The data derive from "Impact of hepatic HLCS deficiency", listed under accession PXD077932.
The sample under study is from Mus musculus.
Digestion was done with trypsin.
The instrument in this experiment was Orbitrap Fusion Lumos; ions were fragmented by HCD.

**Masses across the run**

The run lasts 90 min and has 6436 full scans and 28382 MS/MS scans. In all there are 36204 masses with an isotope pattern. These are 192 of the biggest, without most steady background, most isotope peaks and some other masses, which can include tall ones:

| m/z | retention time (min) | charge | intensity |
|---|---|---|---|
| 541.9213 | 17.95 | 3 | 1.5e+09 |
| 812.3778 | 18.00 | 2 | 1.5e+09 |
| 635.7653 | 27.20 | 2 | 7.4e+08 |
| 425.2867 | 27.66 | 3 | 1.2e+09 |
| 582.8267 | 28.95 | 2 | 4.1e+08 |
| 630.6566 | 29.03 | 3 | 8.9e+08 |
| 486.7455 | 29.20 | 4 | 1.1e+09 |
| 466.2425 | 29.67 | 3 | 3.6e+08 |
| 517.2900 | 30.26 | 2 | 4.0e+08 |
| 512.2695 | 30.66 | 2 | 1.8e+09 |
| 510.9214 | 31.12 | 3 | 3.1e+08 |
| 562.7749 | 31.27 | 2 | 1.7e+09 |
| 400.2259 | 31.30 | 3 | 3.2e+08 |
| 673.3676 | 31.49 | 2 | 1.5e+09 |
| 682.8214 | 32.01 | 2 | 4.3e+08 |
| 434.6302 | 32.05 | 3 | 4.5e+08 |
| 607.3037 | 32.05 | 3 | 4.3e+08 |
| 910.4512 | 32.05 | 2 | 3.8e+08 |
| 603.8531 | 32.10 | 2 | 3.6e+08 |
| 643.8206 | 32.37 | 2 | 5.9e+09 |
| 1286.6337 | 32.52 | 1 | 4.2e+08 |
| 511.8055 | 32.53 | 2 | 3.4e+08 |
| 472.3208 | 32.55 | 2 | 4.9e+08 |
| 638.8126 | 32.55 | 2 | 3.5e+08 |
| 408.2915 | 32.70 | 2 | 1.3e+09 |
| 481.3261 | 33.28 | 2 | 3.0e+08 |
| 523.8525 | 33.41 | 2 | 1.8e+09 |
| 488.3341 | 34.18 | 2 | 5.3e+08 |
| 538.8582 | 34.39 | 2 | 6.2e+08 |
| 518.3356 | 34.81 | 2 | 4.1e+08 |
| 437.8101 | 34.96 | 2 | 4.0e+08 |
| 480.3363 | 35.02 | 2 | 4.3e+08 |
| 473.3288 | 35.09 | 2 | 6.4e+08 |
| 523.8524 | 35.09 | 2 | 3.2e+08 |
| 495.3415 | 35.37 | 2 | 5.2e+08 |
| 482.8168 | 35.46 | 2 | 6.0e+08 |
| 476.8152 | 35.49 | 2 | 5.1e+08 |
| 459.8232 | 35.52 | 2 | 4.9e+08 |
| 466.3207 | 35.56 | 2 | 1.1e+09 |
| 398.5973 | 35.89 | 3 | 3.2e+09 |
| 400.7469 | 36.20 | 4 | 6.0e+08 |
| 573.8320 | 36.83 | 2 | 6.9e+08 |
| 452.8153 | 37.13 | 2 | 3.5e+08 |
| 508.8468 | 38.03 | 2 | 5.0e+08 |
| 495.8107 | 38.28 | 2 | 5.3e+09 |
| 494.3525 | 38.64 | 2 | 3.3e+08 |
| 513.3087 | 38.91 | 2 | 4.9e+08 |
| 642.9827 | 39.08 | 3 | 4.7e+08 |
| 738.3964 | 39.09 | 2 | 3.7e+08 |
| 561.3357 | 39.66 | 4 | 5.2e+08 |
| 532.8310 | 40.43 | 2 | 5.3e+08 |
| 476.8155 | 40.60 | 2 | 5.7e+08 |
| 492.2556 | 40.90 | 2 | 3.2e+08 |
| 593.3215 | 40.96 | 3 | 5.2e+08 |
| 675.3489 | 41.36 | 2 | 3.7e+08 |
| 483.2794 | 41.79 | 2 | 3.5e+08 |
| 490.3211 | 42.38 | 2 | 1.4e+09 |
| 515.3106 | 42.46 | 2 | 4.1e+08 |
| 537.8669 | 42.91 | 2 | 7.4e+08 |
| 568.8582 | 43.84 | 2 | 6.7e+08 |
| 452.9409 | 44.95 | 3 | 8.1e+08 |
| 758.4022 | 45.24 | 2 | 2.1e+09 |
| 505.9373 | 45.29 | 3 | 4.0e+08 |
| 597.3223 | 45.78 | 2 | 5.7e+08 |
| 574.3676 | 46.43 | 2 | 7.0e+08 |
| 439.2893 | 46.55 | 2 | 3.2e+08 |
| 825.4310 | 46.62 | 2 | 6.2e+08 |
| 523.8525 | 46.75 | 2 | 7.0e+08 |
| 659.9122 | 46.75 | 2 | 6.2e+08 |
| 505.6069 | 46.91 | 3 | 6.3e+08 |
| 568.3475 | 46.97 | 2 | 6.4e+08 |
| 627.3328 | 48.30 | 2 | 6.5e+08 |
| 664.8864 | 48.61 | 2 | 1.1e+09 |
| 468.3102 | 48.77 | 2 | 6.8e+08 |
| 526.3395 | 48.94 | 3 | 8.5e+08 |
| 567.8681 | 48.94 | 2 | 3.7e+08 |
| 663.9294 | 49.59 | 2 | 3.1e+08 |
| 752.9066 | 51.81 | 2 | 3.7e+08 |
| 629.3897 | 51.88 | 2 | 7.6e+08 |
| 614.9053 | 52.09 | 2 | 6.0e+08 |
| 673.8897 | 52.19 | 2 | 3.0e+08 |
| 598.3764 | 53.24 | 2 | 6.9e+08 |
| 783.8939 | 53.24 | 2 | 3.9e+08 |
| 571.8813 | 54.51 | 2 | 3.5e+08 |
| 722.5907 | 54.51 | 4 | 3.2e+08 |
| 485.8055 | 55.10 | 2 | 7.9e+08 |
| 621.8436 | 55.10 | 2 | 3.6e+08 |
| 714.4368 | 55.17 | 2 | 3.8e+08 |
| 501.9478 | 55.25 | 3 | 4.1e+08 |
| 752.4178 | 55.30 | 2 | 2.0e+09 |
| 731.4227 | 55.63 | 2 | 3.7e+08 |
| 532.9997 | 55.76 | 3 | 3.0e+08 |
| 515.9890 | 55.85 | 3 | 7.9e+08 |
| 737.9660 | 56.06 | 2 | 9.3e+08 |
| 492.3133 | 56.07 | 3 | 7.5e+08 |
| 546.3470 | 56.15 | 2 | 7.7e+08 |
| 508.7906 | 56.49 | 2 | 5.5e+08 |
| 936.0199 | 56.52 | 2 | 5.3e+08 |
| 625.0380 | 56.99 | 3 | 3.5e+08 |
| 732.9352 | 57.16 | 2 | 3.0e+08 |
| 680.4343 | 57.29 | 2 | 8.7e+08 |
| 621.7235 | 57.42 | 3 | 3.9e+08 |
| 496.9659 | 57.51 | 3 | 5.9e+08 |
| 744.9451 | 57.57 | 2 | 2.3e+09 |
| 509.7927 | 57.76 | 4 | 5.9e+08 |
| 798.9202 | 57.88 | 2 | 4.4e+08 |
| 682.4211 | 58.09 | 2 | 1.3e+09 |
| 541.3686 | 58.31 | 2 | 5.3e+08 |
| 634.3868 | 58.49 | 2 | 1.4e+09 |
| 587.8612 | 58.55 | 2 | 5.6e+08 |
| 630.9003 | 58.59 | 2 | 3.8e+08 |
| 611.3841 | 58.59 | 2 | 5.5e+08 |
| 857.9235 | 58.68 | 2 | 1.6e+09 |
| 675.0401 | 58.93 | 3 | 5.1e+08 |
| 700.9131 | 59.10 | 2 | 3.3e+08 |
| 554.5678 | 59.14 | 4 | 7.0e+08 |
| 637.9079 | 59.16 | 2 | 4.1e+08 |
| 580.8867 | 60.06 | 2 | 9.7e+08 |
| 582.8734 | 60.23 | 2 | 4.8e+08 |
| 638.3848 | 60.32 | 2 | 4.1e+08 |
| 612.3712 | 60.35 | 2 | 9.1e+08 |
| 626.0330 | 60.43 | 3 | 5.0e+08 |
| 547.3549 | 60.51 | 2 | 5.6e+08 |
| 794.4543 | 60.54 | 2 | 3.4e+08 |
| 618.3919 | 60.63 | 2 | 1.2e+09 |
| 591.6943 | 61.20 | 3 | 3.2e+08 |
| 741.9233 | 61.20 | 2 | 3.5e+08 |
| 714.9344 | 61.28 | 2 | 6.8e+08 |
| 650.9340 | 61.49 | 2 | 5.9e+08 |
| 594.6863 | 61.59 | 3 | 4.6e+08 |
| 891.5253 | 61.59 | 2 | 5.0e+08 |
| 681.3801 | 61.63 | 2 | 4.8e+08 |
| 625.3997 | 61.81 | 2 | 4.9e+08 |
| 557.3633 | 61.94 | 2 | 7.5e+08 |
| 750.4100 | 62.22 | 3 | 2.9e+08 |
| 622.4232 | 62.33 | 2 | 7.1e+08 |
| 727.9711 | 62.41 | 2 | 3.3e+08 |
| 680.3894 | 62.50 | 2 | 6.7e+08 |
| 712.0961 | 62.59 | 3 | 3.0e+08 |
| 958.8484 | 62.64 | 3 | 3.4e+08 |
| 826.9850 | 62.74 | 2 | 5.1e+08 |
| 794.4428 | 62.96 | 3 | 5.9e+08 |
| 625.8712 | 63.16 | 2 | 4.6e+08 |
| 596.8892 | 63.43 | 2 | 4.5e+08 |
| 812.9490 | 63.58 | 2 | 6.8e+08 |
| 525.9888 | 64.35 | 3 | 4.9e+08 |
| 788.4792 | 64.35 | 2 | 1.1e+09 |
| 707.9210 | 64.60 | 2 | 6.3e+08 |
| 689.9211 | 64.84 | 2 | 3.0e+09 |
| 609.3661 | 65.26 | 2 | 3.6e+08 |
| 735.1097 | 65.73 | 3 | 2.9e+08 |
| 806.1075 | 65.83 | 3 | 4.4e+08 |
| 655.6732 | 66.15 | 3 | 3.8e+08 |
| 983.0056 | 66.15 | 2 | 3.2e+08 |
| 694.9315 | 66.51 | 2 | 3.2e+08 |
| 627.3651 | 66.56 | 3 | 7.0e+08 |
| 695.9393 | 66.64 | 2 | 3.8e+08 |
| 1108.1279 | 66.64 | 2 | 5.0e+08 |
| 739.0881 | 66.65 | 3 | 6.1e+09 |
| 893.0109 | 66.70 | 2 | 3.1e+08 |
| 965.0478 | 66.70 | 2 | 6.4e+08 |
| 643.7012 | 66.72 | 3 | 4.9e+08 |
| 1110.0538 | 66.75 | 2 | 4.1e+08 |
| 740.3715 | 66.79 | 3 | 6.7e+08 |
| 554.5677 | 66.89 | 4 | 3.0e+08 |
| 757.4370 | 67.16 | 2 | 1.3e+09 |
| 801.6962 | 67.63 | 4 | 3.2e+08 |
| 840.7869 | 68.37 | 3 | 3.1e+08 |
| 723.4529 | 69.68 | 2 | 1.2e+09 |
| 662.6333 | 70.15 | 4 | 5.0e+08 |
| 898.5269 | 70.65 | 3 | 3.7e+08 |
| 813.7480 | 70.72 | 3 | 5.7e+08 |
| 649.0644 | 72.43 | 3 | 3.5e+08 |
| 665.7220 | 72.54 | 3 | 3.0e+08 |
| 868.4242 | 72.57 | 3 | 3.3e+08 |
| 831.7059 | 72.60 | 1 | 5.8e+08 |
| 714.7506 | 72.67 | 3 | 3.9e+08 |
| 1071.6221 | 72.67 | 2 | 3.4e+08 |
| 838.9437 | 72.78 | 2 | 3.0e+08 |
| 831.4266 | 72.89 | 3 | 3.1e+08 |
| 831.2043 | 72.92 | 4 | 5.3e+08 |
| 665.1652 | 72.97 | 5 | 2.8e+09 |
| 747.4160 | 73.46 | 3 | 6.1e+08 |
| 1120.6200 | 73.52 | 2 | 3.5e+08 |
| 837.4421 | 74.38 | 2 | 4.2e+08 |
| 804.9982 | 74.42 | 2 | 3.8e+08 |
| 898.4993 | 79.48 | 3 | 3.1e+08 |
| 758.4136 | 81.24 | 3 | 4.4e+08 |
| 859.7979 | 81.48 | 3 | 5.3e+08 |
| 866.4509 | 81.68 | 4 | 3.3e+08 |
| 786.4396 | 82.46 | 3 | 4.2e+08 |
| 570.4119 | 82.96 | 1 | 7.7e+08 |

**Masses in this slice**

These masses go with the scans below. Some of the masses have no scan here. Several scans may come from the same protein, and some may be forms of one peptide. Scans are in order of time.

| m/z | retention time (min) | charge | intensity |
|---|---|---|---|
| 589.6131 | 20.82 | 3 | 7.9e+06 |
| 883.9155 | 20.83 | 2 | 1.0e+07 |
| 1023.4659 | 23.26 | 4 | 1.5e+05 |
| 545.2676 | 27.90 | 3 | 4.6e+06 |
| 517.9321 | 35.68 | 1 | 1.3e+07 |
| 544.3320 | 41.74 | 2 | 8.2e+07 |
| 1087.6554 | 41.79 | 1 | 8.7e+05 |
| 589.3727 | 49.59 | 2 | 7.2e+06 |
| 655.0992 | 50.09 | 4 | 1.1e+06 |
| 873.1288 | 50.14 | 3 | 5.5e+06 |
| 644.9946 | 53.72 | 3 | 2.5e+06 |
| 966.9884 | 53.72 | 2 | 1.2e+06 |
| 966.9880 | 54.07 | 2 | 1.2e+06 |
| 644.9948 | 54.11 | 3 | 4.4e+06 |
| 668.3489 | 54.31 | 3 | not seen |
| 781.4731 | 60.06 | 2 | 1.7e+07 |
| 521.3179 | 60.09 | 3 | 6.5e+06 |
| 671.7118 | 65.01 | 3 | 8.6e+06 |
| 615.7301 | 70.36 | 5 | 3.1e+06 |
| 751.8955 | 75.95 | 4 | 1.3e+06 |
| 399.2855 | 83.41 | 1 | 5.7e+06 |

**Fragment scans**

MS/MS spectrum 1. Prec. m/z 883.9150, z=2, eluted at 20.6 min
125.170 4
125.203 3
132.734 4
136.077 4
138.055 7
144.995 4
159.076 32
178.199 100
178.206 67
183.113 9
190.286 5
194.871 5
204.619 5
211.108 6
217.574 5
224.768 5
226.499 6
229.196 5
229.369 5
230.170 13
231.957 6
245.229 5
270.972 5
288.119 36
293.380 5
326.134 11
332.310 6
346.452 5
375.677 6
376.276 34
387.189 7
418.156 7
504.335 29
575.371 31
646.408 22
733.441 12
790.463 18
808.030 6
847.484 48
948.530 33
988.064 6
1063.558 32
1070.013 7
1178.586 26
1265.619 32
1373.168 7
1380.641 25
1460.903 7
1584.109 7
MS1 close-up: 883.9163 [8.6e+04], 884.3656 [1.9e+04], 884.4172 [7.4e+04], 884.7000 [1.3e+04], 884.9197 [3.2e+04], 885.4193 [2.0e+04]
Possible peptides:
* SAEVDSDDTGGSAAQK[TMT6plex] (99%)
Source protein: Kinesin-1 heavy chain (Kif5b, Q61768)
Fragment annotation:
ion	m/z
b2	159.076
tag ion	230.170
b3	288.119
y1	376.276
b4	387.189
y2	504.335
y3	575.371
y4	646.408
y5	733.441
y6	790.463
y7	847.484
y8	948.530
y9	1063.558
y10	1178.586
y11	1265.619
y12	1380.641

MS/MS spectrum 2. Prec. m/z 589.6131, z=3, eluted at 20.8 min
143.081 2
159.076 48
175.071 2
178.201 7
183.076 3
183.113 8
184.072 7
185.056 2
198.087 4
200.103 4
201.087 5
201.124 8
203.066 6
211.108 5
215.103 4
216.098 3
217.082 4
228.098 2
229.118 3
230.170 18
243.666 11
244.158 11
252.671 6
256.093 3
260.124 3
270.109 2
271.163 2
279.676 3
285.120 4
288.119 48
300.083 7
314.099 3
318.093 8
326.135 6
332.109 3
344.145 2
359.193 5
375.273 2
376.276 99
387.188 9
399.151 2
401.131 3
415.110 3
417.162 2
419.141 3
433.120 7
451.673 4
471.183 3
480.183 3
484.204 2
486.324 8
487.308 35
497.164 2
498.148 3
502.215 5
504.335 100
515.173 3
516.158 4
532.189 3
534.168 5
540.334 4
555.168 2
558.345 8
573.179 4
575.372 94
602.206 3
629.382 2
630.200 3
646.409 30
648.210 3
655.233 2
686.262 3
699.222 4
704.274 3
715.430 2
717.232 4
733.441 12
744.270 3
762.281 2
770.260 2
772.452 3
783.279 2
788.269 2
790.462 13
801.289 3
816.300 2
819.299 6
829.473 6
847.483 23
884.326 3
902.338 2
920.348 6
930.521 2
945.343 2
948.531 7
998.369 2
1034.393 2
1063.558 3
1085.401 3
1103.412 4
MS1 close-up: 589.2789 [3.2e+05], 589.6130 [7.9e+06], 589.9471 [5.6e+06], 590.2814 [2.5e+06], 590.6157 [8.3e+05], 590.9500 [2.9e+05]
The same neutral mass as scan 1, in a different charge state and at about the same time. Recurring here: scan 1's y2, y3, y4, y5, y6, y7, y8 and y9.
Possible peptides:
* SAEVDSDDTGGSAAQK[TMT6plex] (99%)
Source protein: Kinesin-1 heavy chain (Kif5b, Q61768)
Fragment annotation:
ion	m/z
int AA	143.081
b2	159.076
int DS-CO	175.071
int AE-H2O	183.076
int DS-H2O	185.056
int TGG-H2O	198.087
int AQ	200.103
int AE	201.087
int EV-CO	201.124
int DS	203.066
int EV-H2O	211.108
int VD	215.103
int TGG	216.098
int DT	217.082
int EV	229.118
tag ion	230.170
y2-NH3++	244.158
y2++	252.671
a3	260.124
b3-H2O	270.109
y3-NH3++	279.676
b3	288.119
int DSD-H2O	300.083
int DDT-H2O	314.099
int DSD	318.093
int EVD-H2O	326.135
int DDT	332.109
int EVD	344.145
a4	359.193
y1	376.276
b4	387.188
int VDSD	417.162
int SDDT	419.141
int DSDD	433.120
b5-H2O	484.204
y2-H2O	486.324
y2-NH3	487.308
b5	502.215
y2	504.335
y3-NH3	558.345
y3	575.372
y4-NH3	629.382
y4	646.409
b7-H2O	686.262
b7	704.274
y5-H2O	715.430
y5	733.441
y6-H2O	772.452
y6	790.462
b8-H2O	801.289
b8	819.299
y7-H2O	829.473
y7	847.483
b9-H2O	902.338
b9	920.348
y8-H2O	930.521
y8	948.531
b11	1034.393
y9	1063.558
b12-H2O	1103.412

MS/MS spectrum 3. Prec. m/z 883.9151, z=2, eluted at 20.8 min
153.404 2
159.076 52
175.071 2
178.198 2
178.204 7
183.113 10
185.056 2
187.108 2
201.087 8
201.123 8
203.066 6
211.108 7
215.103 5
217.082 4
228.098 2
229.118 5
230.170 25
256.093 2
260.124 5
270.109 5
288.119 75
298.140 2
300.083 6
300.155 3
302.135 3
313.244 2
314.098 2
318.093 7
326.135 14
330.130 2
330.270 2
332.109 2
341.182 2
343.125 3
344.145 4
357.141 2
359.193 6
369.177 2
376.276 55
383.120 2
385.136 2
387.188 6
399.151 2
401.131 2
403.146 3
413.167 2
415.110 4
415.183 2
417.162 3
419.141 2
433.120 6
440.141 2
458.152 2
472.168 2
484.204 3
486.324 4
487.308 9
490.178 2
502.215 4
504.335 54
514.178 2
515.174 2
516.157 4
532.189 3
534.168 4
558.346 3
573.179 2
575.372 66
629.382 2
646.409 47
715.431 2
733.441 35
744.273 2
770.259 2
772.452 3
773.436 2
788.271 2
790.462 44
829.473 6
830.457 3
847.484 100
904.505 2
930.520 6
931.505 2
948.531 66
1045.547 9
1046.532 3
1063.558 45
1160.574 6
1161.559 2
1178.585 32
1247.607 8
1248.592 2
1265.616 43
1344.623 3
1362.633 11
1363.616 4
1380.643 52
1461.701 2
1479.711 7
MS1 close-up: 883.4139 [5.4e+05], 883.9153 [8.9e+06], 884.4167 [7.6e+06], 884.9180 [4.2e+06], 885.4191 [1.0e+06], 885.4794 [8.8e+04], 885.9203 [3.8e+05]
The same precursor as scan 1 and at about the same time. Recurring here: that scan's y5, y6, y7, y8, y9, y10, y11 and y12.
Possible peptides:
* SAEVDSDDTGGSAAQK[TMT6plex] (99%)
Source protein: Kinesin-1 heavy chain (Kif5b, Q61768)
Fragment annotation:
ion	m/z
b2	159.076
int DS-CO	175.071
int DS-H2O	185.056
int VD-CO	187.108
int AE	201.087
int EV-CO	201.123
int DS	203.066
int EV-H2O	211.108
int VD	215.103
int DT	217.082
int EV	229.118
tag ion	230.170
a3	260.124
b3-H2O	270.109
b3	288.119
int DSD-H2O	300.083
int AEV	300.155
int VDS	302.135
int DDT-H2O	314.098
int DSD	318.093
int EVD-H2O	326.135
int DDT	332.109
int EVD	344.145
a4	359.193
b4-H2O	369.177
y1	376.276
b4	387.188
int AEVD	415.183
int VDSD	417.162
int SDDT	419.141
int DSDD	433.120
b5-H2O	484.204
y2-H2O	486.324
y2-NH3	487.308
b5	502.215
y2	504.335
y3-NH3	558.346
y3	575.372
y4-NH3	629.382
y4	646.409
y5-H2O	715.431
y5	733.441
y6-H2O	772.452
y6-NH3	773.436
y6	790.462
y7-H2O	829.473
y7-NH3	830.457
y7	847.484
y8-H2O	930.520
y8-NH3	931.505
y8	948.531
y9-H2O	1045.547
y9-NH3	1046.532
y9	1063.558
y10-H2O	1160.574
y10-NH3	1161.559
y10	1178.585
y11-H2O	1247.607
y11-NH3	1248.592
y11	1265.616
y12-H2O	1362.633
y12-NH3	1363.616
y12	1380.643
y13-H2O	1461.701
y13	1479.711

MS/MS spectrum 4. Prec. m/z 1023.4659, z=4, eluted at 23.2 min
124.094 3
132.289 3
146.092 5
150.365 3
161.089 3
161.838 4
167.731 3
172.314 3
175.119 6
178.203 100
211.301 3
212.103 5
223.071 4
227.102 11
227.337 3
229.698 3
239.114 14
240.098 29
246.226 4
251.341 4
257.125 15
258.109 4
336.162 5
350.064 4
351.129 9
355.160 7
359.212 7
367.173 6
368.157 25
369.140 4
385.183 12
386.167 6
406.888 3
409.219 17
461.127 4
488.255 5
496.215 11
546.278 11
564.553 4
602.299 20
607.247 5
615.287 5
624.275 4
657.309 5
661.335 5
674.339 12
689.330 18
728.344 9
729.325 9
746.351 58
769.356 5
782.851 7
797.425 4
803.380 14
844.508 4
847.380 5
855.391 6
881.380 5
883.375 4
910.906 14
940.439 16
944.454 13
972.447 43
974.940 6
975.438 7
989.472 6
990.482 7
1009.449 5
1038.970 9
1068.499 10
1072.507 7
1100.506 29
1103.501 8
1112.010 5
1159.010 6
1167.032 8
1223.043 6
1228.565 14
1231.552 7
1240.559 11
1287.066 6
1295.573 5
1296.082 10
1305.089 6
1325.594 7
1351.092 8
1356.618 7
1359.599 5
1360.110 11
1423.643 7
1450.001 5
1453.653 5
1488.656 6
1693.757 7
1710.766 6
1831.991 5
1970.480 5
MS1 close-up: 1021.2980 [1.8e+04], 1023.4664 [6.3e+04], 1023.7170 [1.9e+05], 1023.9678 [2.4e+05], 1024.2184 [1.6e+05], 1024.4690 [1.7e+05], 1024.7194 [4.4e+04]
Possible peptides:
* [TMT6plex]-EENSGPEQQQQQEQQQQQQQQQEQHEQHSFR (99%)
Source protein: Equilibrative nucleobase transporter 1 (Slc43a3, A2AVZ9)
Fragment annotation:
ion	m/z
y1	175.119
int PE	227.102
int EQ-H2O	240.098
int QQ	257.125
int EQ	258.109
int PEQ	355.160
b1	359.212
int EQQ-H2O	368.157
int QQQ	385.183
int EQQ	386.167
y3	409.219
b2	488.255
y4	546.278
b3	602.299
y5-NH3	657.309
a4	661.335
y5	674.339
b4	689.330
b5-H2O	728.344
b5-NH3	729.325
b5	746.351
y12-NH3++	782.851
y6	803.380
y13++	855.391
y14-NH3++	910.906
y7	940.439
a7	944.454
b7	972.447
y15-NH3++	974.940
y15-NH3++ isotope	975.438
y16-NH3++	1038.970
y8	1068.499
a8	1072.507
b8	1100.506
y18-NH3++	1167.032
b9	1228.565
y19-NH3++	1231.552
y20-NH3++	1295.573
y20-NH3++ isotope	1296.082
y10	1325.594
b10	1356.618
y21-NH3++	1359.599
y21-NH3++ isotope	1360.110
y22-NH3++	1423.643
y11	1453.653

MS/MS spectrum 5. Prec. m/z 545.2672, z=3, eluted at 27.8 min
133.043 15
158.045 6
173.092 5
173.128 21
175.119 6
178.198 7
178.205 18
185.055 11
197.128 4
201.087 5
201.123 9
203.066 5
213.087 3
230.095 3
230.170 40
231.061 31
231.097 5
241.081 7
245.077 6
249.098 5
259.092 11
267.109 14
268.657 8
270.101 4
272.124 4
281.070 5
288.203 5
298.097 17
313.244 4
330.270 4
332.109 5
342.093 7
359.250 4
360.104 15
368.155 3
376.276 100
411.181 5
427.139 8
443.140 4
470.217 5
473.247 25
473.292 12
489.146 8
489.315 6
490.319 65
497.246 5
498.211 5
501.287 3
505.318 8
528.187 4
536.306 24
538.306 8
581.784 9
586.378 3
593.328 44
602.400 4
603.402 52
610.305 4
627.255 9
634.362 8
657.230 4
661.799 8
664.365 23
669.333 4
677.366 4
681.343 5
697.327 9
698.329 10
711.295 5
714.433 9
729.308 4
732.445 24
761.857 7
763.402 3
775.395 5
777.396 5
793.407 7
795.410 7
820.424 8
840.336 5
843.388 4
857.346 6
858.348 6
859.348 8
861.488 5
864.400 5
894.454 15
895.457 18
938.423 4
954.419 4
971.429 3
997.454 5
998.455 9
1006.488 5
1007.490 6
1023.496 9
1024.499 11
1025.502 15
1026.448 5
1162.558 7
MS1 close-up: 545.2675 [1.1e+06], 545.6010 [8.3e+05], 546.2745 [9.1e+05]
Possible peptides:
* ISIC[Carbamidomethyl]HETEAGC[Carbamidomethyl]K[TMT6plex] (99%)
Source protein: Murinoglobulin-2 (Mug2, P28666)
Fragment annotation:
ion	m/z
imm C(cam)	133.043
a2	173.128
b2	201.123
tag ion	230.170
y2++	268.657
y1-NH3	359.250
int HET	368.155
y1	376.276
int IC[Carbamidomethyl]H	411.181
int C[Carbamidomethyl]HE	427.139
int SIC[Carbamidomethyl]H	498.211
int C[Carbamidomethyl]HET	528.187
y2	536.306
y3	593.328
y4	664.365
y5-H2O	775.395
y5	793.407
y6	894.454
y7	1023.496
y7 isotope	1024.499

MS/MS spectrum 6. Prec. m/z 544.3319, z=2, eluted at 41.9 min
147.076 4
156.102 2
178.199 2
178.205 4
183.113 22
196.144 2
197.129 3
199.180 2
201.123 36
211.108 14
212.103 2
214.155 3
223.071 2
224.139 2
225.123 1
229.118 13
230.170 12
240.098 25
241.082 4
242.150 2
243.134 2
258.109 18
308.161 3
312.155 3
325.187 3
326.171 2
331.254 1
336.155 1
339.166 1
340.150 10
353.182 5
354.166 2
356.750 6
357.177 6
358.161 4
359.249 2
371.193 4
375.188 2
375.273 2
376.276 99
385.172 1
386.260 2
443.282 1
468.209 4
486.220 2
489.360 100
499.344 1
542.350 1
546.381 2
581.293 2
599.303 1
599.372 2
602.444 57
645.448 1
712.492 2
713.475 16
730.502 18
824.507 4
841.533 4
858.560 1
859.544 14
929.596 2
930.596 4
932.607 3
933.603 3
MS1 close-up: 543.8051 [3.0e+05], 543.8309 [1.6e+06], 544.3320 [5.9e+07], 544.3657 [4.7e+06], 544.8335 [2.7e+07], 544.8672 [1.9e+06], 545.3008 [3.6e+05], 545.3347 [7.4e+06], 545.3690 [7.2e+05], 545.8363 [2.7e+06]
Possible peptides:
* EVEQLIK[TMT6plex] (98%)
Source protein: Proteasome subunit alpha type-4 (Psma4, Q9R1P0)
Fragment annotation:
ion	m/z
a2	201.123
b2-H2O	211.108
int QL-CO	214.155
b2	229.118
tag ion	230.170
int EQ-H2O	240.098
int QL	242.150
int EQ	258.109
int VEQ-H2O	339.166
b3-H2O	340.150
int EQL-H2O	353.182
int VEQ	357.177
b3	358.161
y1-NH3	359.249
int EQL	371.193
y1	376.276
b4-H2O	468.209
b4	486.220
y2	489.360
b5-H2O	581.293
b5	599.303
y3	602.444
y4-H2O	712.492
y4-NH3	713.475
y4	730.502
y5-H2O	841.533
y5	859.544

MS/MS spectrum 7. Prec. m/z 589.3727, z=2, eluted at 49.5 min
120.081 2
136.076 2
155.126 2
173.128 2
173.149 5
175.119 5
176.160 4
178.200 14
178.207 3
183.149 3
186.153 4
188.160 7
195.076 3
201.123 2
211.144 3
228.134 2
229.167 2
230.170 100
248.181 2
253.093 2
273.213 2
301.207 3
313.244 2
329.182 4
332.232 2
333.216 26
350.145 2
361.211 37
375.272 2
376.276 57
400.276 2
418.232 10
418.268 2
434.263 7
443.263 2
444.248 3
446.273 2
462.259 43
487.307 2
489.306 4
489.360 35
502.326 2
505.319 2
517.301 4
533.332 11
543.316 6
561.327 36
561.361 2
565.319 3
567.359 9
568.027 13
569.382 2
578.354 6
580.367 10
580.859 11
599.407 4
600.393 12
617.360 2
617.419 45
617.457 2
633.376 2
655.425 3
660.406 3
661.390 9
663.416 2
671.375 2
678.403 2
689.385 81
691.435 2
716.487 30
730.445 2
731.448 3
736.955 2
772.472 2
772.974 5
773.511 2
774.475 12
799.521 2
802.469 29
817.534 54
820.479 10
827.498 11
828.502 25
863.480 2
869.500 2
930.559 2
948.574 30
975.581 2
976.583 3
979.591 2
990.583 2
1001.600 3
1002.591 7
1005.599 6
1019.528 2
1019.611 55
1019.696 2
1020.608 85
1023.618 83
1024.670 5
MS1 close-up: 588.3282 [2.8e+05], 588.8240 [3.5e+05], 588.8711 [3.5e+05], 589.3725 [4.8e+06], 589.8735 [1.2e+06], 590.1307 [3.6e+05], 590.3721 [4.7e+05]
Possible peptides: no peptide assigned

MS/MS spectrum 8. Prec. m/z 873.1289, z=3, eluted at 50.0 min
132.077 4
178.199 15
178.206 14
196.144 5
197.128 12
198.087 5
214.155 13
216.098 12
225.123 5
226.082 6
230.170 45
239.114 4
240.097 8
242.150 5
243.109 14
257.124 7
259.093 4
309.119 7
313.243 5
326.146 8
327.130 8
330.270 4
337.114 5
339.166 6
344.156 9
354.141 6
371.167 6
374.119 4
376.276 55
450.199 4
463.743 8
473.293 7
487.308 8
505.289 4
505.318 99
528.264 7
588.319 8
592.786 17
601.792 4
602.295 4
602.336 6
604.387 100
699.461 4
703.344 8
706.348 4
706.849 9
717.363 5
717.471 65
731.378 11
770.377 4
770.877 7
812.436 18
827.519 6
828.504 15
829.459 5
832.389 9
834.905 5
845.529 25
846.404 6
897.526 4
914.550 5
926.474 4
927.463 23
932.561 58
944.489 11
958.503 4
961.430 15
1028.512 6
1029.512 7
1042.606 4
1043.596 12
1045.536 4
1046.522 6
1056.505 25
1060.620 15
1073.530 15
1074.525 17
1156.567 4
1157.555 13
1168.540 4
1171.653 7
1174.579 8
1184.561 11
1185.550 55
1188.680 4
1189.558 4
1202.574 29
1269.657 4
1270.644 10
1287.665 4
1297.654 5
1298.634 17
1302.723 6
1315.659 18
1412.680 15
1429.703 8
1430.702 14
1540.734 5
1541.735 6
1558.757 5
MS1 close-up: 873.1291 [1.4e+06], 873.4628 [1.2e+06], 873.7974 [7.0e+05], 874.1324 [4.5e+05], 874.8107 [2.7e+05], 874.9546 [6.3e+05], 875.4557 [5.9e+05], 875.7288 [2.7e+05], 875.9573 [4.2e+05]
Possible peptides:
* QLDDK[TMT6plex]DEEINQQSQLVEK[TMT6plex] (99%)
Source protein: Kinesin-1 heavy chain (Kif5b, Q61768)
Fragment annotation:
ion	m/z
int QS-H2O	198.087
a2	214.155
int QS	216.098
b2-NH3	225.123
tag ion	230.170
b2	242.150
int NQ	243.109
int QQ	257.124
int EE	259.093
int QQS-H2O	326.146
b3-H2O	339.166
int QQS	344.156
int NQQ	371.167
int DEE	374.119
y1	376.276
b6-H2O++	463.743
int DK[TMT6plex]	473.293
y2-H2O	487.308
y2	505.318
b7-H2O++	528.264
int DDK[TMT6plex]	588.319
b8-H2O++	592.786
b8++	601.792
b8++ isotope	602.295
int K[TMT6plex]DE	602.336
y3	604.387
y4-H2O	699.461
int DDK[TMT6plex]D	703.344
b10-H2O++	706.348
int DK[TMT6plex]DE	717.363
y4	717.471
int K[TMT6plex]DEE	731.378
b11-H2O++	770.377
b11-NH3++	770.877
b5-NH3	812.436
y5-H2O	827.519
y5-NH3	828.504
b5	829.459
b12-NH3++	834.905
y5	845.529
y6-H2O	914.550
b6-H2O	926.474
b6-NH3	927.463
y6	932.561
b6	944.489
y7-H2O	1042.606
y7-NH3	1043.596
a7	1045.536
b7-NH3	1056.505
y7	1060.620
b7	1073.530
b7 isotope	1074.525
y8-NH3	1171.653
a8	1174.579
b8-H2O	1184.561
b8-NH3	1185.550
y8	1188.680
b8	1202.574
a9	1287.665
b9-H2O	1297.654
b9-NH3	1298.634
y9	1302.723
b9	1315.659
b10-NH3	1412.680
b10	1429.703
b10 isotope	1430.702
b11-NH3	1540.734
b11-NH3 isotope	1541.735

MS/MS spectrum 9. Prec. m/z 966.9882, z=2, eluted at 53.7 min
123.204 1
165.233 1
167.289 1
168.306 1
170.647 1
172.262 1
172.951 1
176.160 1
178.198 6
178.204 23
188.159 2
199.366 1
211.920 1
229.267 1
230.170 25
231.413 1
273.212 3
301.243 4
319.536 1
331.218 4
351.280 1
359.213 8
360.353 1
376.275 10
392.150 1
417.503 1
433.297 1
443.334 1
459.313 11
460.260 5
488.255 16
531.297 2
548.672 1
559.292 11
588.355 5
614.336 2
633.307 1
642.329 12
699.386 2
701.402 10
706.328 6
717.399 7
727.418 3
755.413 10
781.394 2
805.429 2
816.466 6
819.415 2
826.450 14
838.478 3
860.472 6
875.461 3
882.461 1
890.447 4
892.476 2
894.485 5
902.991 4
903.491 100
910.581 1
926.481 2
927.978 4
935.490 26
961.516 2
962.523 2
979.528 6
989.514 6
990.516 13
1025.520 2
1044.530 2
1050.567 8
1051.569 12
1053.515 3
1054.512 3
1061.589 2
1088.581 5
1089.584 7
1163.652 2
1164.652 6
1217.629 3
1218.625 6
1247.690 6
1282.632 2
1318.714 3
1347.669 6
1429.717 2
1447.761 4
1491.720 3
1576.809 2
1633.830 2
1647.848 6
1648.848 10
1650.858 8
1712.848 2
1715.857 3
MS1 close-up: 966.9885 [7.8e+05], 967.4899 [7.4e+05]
Possible peptides:
* [TMT6plex]-EEAM[Oxidation]IAYVEEM[Oxidation]K[TMT6plex] (90%)
Source protein: Acyl-CoA-binding domain-containing protein 5 (Acbd5, Q5XG73)
Fragment annotation:
ion	m/z
tag ion	230.170
a1	331.218
b1	359.213
y1	376.275
y2-CH4SO	459.313
a2	460.260
b2	488.255
a3	531.297
b3	559.292
y3-CH4SO	588.355
b4-CH4SO	642.329
b4	706.328
y4-CH4SO	717.399
b5-CH4SO	755.413
y4	781.394
y5-CH4SO	816.466
b5	819.415
b6-CH4SO	826.450
b6	890.447
y6-CH4SO	979.528
b7-CH4SO	989.514
y6-H2O	1025.520
y7-CH4SO	1050.567
b7	1053.515
b7 isotope	1054.512
b8-CH4SO	1088.581
b8-CH4SO isotope	1089.584
y8-CH4SO	1163.652
b9-CH4SO	1217.629

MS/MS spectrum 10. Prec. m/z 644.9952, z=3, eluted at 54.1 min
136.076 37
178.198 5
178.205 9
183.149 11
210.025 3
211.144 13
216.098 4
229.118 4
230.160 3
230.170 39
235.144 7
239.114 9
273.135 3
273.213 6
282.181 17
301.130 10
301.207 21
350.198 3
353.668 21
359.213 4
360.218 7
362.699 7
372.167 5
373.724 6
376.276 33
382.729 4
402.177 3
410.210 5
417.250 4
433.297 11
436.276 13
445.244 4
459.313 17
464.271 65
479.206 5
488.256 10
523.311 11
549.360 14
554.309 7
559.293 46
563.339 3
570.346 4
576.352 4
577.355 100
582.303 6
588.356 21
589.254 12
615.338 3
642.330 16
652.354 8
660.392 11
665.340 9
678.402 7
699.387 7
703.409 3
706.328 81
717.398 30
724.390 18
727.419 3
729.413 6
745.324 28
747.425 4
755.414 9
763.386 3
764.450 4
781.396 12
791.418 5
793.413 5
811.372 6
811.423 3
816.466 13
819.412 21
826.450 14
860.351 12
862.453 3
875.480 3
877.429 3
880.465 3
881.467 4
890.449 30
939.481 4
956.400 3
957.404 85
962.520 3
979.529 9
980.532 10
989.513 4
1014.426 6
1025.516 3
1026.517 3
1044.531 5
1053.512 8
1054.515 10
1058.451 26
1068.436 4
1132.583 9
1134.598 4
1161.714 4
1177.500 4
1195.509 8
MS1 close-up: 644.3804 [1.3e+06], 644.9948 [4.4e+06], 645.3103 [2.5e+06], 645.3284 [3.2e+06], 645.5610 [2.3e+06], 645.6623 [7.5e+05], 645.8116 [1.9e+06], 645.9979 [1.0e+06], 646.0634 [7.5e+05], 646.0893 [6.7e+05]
Same neutral mass as scan 9, in a different charge state and at about the same time. Shared peaks include that scan's b2, b3, b4, b5, b6, b7, y1 and y4.
Possible peptides:
* [TMT6plex]-EEAM[Oxidation]IAYVEEM[Oxidation]K[TMT6plex] (99%)
Source protein: Acyl-CoA-binding domain-containing protein 5 (Acbd5, Q5XG73)
Fragment annotation:
ion	m/z
imm Y	136.076
tag ion	230.170
b1	359.213
y1	376.276
y2-CH4SO	459.313
b2	488.256
y2	523.311
b3	559.293
y3-CH4SO	588.356
b4-CH4SO	642.330
y3	652.354
b4	706.328
y4-CH4SO	717.398
b5-CH4SO	755.414
y4-H2O	763.386
y4	781.396
a5	791.418
y5-CH4SO	816.466
b5	819.412
b6-CH4SO	826.450
y5-H2O	862.453
y5	880.465
y5 isotope	881.467
b6	890.449
y6-CH4SO	979.529
y6-CH4SO isotope	980.532
b7-CH4SO	989.513
y6-H2O	1025.516
y6-H2O isotope	1026.517
b7	1053.512
b7 isotope	1054.515

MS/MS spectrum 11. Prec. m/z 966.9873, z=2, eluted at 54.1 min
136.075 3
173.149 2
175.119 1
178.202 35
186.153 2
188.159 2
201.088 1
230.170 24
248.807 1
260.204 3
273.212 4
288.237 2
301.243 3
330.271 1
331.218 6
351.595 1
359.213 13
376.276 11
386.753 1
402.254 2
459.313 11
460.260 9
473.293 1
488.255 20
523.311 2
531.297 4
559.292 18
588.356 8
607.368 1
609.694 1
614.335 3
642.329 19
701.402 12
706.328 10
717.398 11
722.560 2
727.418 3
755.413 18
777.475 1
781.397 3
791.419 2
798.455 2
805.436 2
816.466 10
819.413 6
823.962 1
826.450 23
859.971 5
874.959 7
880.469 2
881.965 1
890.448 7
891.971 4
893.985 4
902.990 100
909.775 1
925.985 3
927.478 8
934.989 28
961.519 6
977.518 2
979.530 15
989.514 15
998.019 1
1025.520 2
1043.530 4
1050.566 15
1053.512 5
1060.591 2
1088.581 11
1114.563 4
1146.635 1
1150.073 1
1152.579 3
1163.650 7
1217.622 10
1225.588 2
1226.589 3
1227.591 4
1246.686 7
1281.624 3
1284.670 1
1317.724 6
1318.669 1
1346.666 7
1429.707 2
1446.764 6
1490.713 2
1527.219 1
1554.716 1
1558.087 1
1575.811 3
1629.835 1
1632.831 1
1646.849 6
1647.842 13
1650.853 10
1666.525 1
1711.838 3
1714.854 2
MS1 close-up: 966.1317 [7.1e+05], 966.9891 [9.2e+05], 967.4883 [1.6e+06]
Same precursor as scan 9 and at about the same time. Recurring here: that scan's b2, b3, b4, b5, b6, b7, y1 and y4.
Possible peptides:
* [TMT6plex]-EEAM[Oxidation]IAYVEEM[Oxidation]K[TMT6plex] (99%)
Source protein: Acyl-CoA-binding domain-containing protein 5 (Acbd5, Q5XG73)
Fragment annotation:
ion	m/z
imm Y	136.075
tag ion	230.170
a1	331.218
b1	359.213
y1	376.276
y2-CH4SO	459.313
a2	460.260
b2	488.255
y2	523.311
a3	531.297
b3	559.292
y3-CH4SO	588.356
b4-CH4SO	642.329
b4	706.328
y4-CH4SO	717.398
b5-CH4SO	755.413
y4	781.397
a5	791.419
y5-CH4SO	816.466
b5	819.413
b6-CH4SO	826.450
y5	880.469
b6	890.448
p-CH4SO++	934.989
y6-CH4SO	979.530
b7-CH4SO	989.514
y6-H2O	1025.520
y6	1043.530
y7-CH4SO	1050.566
b7	1053.512
b8-CH4SO	1088.581
y7	1114.563
b8	1152.579
y8-CH4SO	1163.650
b9-CH4SO	1217.622
b9	1281.624
b10-CH4SO	1346.666

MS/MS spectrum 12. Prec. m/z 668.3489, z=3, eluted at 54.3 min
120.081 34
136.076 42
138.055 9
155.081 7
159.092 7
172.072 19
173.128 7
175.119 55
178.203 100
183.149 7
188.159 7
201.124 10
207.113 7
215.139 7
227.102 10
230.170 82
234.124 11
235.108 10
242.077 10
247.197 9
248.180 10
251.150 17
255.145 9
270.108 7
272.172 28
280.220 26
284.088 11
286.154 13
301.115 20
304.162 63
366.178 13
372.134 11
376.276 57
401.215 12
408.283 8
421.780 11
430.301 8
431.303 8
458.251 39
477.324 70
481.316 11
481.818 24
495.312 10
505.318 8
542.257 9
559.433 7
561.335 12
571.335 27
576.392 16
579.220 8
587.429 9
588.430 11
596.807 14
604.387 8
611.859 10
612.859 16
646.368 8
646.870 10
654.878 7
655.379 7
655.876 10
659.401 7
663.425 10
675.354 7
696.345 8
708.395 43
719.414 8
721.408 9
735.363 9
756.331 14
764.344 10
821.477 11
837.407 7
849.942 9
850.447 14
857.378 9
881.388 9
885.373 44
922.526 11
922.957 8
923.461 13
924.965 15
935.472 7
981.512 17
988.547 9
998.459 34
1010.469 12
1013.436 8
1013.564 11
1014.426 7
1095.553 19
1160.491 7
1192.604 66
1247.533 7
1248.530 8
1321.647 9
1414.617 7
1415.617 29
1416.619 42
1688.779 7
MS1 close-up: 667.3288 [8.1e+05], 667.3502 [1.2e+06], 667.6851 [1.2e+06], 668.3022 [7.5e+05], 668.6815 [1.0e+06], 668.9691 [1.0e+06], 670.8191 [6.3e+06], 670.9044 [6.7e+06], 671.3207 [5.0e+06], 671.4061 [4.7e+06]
Possible peptides:
* LHDFQDEIVENSVTK[TMT6plex] (99%)
Source protein: E3 ubiquitin-protein ligase BRE1A (Rnf20, Q5DTM8)
Fragment annotation:
ion	m/z
imm F	120.081
tag ion	230.170
b2	251.150
b3	366.178
y1	376.276
y2	477.324
y3	576.392
y4	663.425
b6	756.331
a7	857.378
b7	885.373
y7-NH3	988.547
b8	998.459

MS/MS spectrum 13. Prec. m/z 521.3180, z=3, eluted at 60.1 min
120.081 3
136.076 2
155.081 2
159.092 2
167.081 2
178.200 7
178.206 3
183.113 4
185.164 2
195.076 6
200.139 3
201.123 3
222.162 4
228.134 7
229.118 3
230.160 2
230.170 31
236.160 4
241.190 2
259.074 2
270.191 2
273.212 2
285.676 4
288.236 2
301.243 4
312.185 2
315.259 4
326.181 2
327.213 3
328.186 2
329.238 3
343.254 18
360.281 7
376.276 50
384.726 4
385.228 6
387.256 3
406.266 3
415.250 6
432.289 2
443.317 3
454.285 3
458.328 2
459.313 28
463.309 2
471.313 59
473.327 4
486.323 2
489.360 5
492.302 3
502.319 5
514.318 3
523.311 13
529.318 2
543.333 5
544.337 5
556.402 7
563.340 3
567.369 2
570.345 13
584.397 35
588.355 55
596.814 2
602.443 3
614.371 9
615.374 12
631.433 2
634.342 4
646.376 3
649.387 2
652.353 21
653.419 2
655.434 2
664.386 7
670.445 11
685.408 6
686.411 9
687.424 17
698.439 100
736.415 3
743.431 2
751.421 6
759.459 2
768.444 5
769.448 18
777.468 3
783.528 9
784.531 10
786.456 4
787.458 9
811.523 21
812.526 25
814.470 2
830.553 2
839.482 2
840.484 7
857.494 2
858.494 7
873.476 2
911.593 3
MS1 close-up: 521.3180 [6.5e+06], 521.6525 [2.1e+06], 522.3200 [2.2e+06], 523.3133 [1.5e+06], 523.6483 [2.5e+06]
Possible peptides:
* [TMT6plex]-LQLNIVEM[Oxidation]K[TMT6plex] (99%)
Source protein: N(G),N(G)-dimethylarginine dimethylaminohydrolase 1 (Ddah1, Q9CWS0)
Fragment annotation:
ion	m/z
int LN-CO	200.139
int VE-CO	201.123
int LN	228.134
int VE	229.118
tag ion	230.170
a1	315.259
b1	343.254
y1	376.276
a2	443.317
b2-NH3	454.285
y2-CH4SO	459.313
b2	471.313
y2	523.311
a3	556.402
b3-NH3	567.369
b3	584.397
y3-CH4SO	588.355
y3-H2O	634.342
y3	652.353
a4	670.445
y4-CH4SO	687.424
b4	698.439
y4	751.421
a5	783.528
b5	811.523

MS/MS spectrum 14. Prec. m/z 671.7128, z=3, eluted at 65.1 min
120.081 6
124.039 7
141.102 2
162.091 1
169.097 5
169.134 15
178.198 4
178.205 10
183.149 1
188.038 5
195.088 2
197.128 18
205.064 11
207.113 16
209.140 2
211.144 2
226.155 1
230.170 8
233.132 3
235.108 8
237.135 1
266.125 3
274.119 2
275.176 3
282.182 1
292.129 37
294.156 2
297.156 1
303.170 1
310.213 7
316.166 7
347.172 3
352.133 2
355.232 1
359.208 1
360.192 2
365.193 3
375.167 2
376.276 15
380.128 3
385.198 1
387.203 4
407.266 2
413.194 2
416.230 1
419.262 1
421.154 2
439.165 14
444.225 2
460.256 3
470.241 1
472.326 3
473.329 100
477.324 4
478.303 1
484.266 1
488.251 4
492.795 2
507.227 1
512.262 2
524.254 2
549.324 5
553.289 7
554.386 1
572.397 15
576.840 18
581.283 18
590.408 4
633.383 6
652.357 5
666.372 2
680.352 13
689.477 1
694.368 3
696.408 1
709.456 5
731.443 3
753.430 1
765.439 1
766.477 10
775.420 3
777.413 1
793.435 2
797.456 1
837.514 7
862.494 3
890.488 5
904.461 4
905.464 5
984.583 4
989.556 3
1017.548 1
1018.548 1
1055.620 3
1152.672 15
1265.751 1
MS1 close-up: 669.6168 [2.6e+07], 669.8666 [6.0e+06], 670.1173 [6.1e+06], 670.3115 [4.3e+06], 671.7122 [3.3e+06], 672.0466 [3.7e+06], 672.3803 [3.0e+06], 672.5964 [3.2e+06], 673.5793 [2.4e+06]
Possible peptides:
* SFGM[Oxidation]IPVLPAFAGHVPK[TMT6plex] (99%)
Source protein: Alpha-N-acetylglucosaminidase (Naglu, O88325)
Fragment annotation:
ion	m/z
imm F	120.081
int PA-CO	141.102
int PA	169.097
int PV-CO	169.134
int IP-CO	183.149
int GH	195.088
int PV	197.128
int GM[Oxidation]	205.064
a2	207.113
int HV-CO	209.140
int IP	211.144
tag ion	230.170
b2	235.108
int HV	237.135
int AGH	266.125
b3-H2O	274.119
int LPA	282.182
b3	292.129
int GHV	294.156
int IPV	310.213
int PAF	316.166
int AFAG	347.172
int FGM[Oxidation]	352.133
y4++	355.232
int AGHV	365.193
b4-CH4SO	375.167
y1	376.276
int PAFA	387.203
int PVLP	407.266
int FAGH	413.194
y6++	419.262
b4-H2O	421.154
b4	439.165
int PAFAG	444.225
y2	473.329
int PVLPA	478.303
b5-CH4SO	488.251
y7++	492.795
y3-H2O	554.386
y3	572.397
y9++	576.840
int PAFAGH	581.283
y10++	633.383
y4	709.456
y12++	731.443
y5	766.477
b8-CH4SO	797.456
y6	837.514
y7	984.583
y8	1055.620
y9	1152.672
y10	1265.751

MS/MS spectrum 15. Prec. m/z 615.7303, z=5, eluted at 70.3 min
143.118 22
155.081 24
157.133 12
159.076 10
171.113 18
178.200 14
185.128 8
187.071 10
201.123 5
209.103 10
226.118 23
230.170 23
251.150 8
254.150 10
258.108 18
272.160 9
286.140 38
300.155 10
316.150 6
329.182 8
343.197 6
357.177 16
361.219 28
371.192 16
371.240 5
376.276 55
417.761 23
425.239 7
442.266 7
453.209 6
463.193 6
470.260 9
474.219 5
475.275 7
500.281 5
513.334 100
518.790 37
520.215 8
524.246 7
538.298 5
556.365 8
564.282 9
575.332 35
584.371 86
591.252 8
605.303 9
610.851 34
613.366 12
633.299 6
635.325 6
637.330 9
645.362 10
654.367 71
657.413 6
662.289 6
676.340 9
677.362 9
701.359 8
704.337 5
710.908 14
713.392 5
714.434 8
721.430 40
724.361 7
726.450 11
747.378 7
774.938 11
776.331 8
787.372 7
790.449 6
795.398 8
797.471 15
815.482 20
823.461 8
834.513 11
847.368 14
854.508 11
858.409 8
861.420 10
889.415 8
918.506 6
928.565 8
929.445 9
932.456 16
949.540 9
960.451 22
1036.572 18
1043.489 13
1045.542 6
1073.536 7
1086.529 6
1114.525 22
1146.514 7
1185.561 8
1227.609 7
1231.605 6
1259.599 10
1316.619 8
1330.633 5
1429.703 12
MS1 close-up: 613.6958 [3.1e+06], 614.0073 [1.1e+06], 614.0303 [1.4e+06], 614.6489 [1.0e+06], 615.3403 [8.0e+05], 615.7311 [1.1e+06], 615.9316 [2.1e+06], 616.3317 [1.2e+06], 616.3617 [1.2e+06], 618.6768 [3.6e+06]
Possible peptides: no peptide assigned

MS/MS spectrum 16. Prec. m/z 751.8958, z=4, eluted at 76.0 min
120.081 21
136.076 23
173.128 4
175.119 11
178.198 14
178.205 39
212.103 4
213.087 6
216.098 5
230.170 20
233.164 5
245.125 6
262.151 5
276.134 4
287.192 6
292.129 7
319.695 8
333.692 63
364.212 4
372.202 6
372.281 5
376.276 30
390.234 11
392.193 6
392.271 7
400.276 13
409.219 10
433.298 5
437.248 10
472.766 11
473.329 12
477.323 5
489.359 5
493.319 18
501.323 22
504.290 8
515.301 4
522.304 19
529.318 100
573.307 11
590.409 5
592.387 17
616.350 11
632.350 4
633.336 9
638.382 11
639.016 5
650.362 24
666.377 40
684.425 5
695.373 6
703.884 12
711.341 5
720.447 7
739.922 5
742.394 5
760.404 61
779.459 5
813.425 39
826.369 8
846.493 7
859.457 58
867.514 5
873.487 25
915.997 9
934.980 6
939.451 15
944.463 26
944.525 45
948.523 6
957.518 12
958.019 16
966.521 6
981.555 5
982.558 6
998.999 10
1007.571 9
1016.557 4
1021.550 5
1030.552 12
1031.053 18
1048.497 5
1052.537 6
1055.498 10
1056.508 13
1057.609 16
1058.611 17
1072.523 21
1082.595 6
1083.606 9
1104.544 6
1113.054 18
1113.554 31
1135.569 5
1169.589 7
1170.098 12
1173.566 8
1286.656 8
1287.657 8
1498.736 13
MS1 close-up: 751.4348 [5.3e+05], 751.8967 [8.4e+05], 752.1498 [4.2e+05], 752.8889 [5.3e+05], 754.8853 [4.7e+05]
Possible peptides:
* [TMT6plex]-GLEHLLDENRVPDLTQMYQLFSR with an M+1 precursor (99%)
Source protein: Cullin-4A (Cul4a, Q3TCH7)
Fragment annotation:
ion	m/z
imm F	120.081
imm Y	136.076
y1	175.119
int PD	213.087
tag ion	230.170
y2-NH3	245.125
y2	262.151
b1	287.192
int YQ	292.129
b4++	333.692
a2	372.281
b5++	390.234
y3-NH3	392.193
b2	400.276
y3	409.219
a3	501.323
b7++	504.290
y4	522.304
b3	529.318
b13+++	573.307
y5-H2O	632.350
y5-NH3	633.336
a4	638.382
y5	650.362
b4	666.377
b10-NH3++	695.373
b10++	703.884
b5	779.459
y6	813.425
b13++	859.457
b14++	915.997
y7	944.463
b15-H2O++	957.518
b15-H2O++ isotope	958.019
b15++	966.521
y16++	998.999
b7	1007.571
b16-H2O++	1021.550
b16++	1030.552
b16++ isotope	1031.053
y8-NH3	1055.498
y17++	1056.508
y8	1072.523
y18-NH3++	1104.544
y18++	1113.054
y18++ isotope	1113.554
y19++	1169.589
y19++ isotope	1170.098
y9	1173.566
y10	1286.656
y10 isotope	1287.657
y12	1498.736

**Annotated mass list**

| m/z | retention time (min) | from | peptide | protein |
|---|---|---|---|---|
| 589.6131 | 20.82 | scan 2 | SAEVDSDDTGGSAAQK[TMT6plex] | Kif5b |
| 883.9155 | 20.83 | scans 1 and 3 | SAEVDSDDTGGSAAQK[TMT6plex] | Kif5b |
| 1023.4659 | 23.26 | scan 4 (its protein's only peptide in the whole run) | [TMT6plex]-EENSGPEQQQQQEQQQQQQQQQEQHEQHSFR | Slc43a3 (rests on one peptide) |
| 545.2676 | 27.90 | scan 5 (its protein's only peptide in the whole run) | ISIC[Carbamidomethyl]HETEAGC[Carbamidomethyl]K[TMT6plex] | Mug2 (rests on one peptide) |
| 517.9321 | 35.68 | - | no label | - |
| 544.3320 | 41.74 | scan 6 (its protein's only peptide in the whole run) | EVEQLIK[TMT6plex] | Psma4 (rests on one peptide) |
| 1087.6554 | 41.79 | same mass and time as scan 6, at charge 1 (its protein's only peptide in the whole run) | EVEQLIK[TMT6plex] | Psma4 (rests on one peptide) |
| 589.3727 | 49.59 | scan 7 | no label | - |
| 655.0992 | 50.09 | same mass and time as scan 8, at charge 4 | QLDDK[TMT6plex]DEEINQQSQLVEK[TMT6plex] | Kif5b |
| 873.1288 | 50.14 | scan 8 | QLDDK[TMT6plex]DEEINQQSQLVEK[TMT6plex] | Kif5b |
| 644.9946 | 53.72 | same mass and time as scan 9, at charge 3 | [TMT6plex]-EEAM[Oxidation]IAYVEEM[Oxidation]K[TMT6plex] | Acbd5 |
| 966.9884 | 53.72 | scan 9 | [TMT6plex]-EEAM[Oxidation]IAYVEEM[Oxidation]K[TMT6plex] | Acbd5 |
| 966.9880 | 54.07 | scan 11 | [TMT6plex]-EEAM[Oxidation]IAYVEEM[Oxidation]K[TMT6plex] | Acbd5 |
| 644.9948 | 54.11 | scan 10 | [TMT6plex]-EEAM[Oxidation]IAYVEEM[Oxidation]K[TMT6plex] | Acbd5 |
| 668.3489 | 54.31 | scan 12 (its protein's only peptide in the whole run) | LHDFQDEIVENSVTK[TMT6plex] | Rnf20 (rests on one peptide) |
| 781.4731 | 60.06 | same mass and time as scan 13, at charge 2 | [TMT6plex]-LQLNIVEM[Oxidation]K[TMT6plex] | Ddah1 |
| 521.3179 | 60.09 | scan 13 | [TMT6plex]-LQLNIVEM[Oxidation]K[TMT6plex] | Ddah1 |
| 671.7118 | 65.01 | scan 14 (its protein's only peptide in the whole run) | SFGM[Oxidation]IPVLPAFAGHVPK[TMT6plex] | Naglu (rests on one peptide) |
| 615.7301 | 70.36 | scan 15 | no label | - |
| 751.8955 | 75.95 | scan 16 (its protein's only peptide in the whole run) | [TMT6plex]-GLEHLLDENRVPDLTQMYQLFSR with an M+1 precursor | Cul4a (rests on one peptide) |
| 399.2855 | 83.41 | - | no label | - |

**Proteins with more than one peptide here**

- Scans 1, 2, 3 and 8: 2 peptides of Kinesin-1 heavy chain (Kif5b, Q61768). These scans cover residues 431-448 and 814-829 of its 963 residues.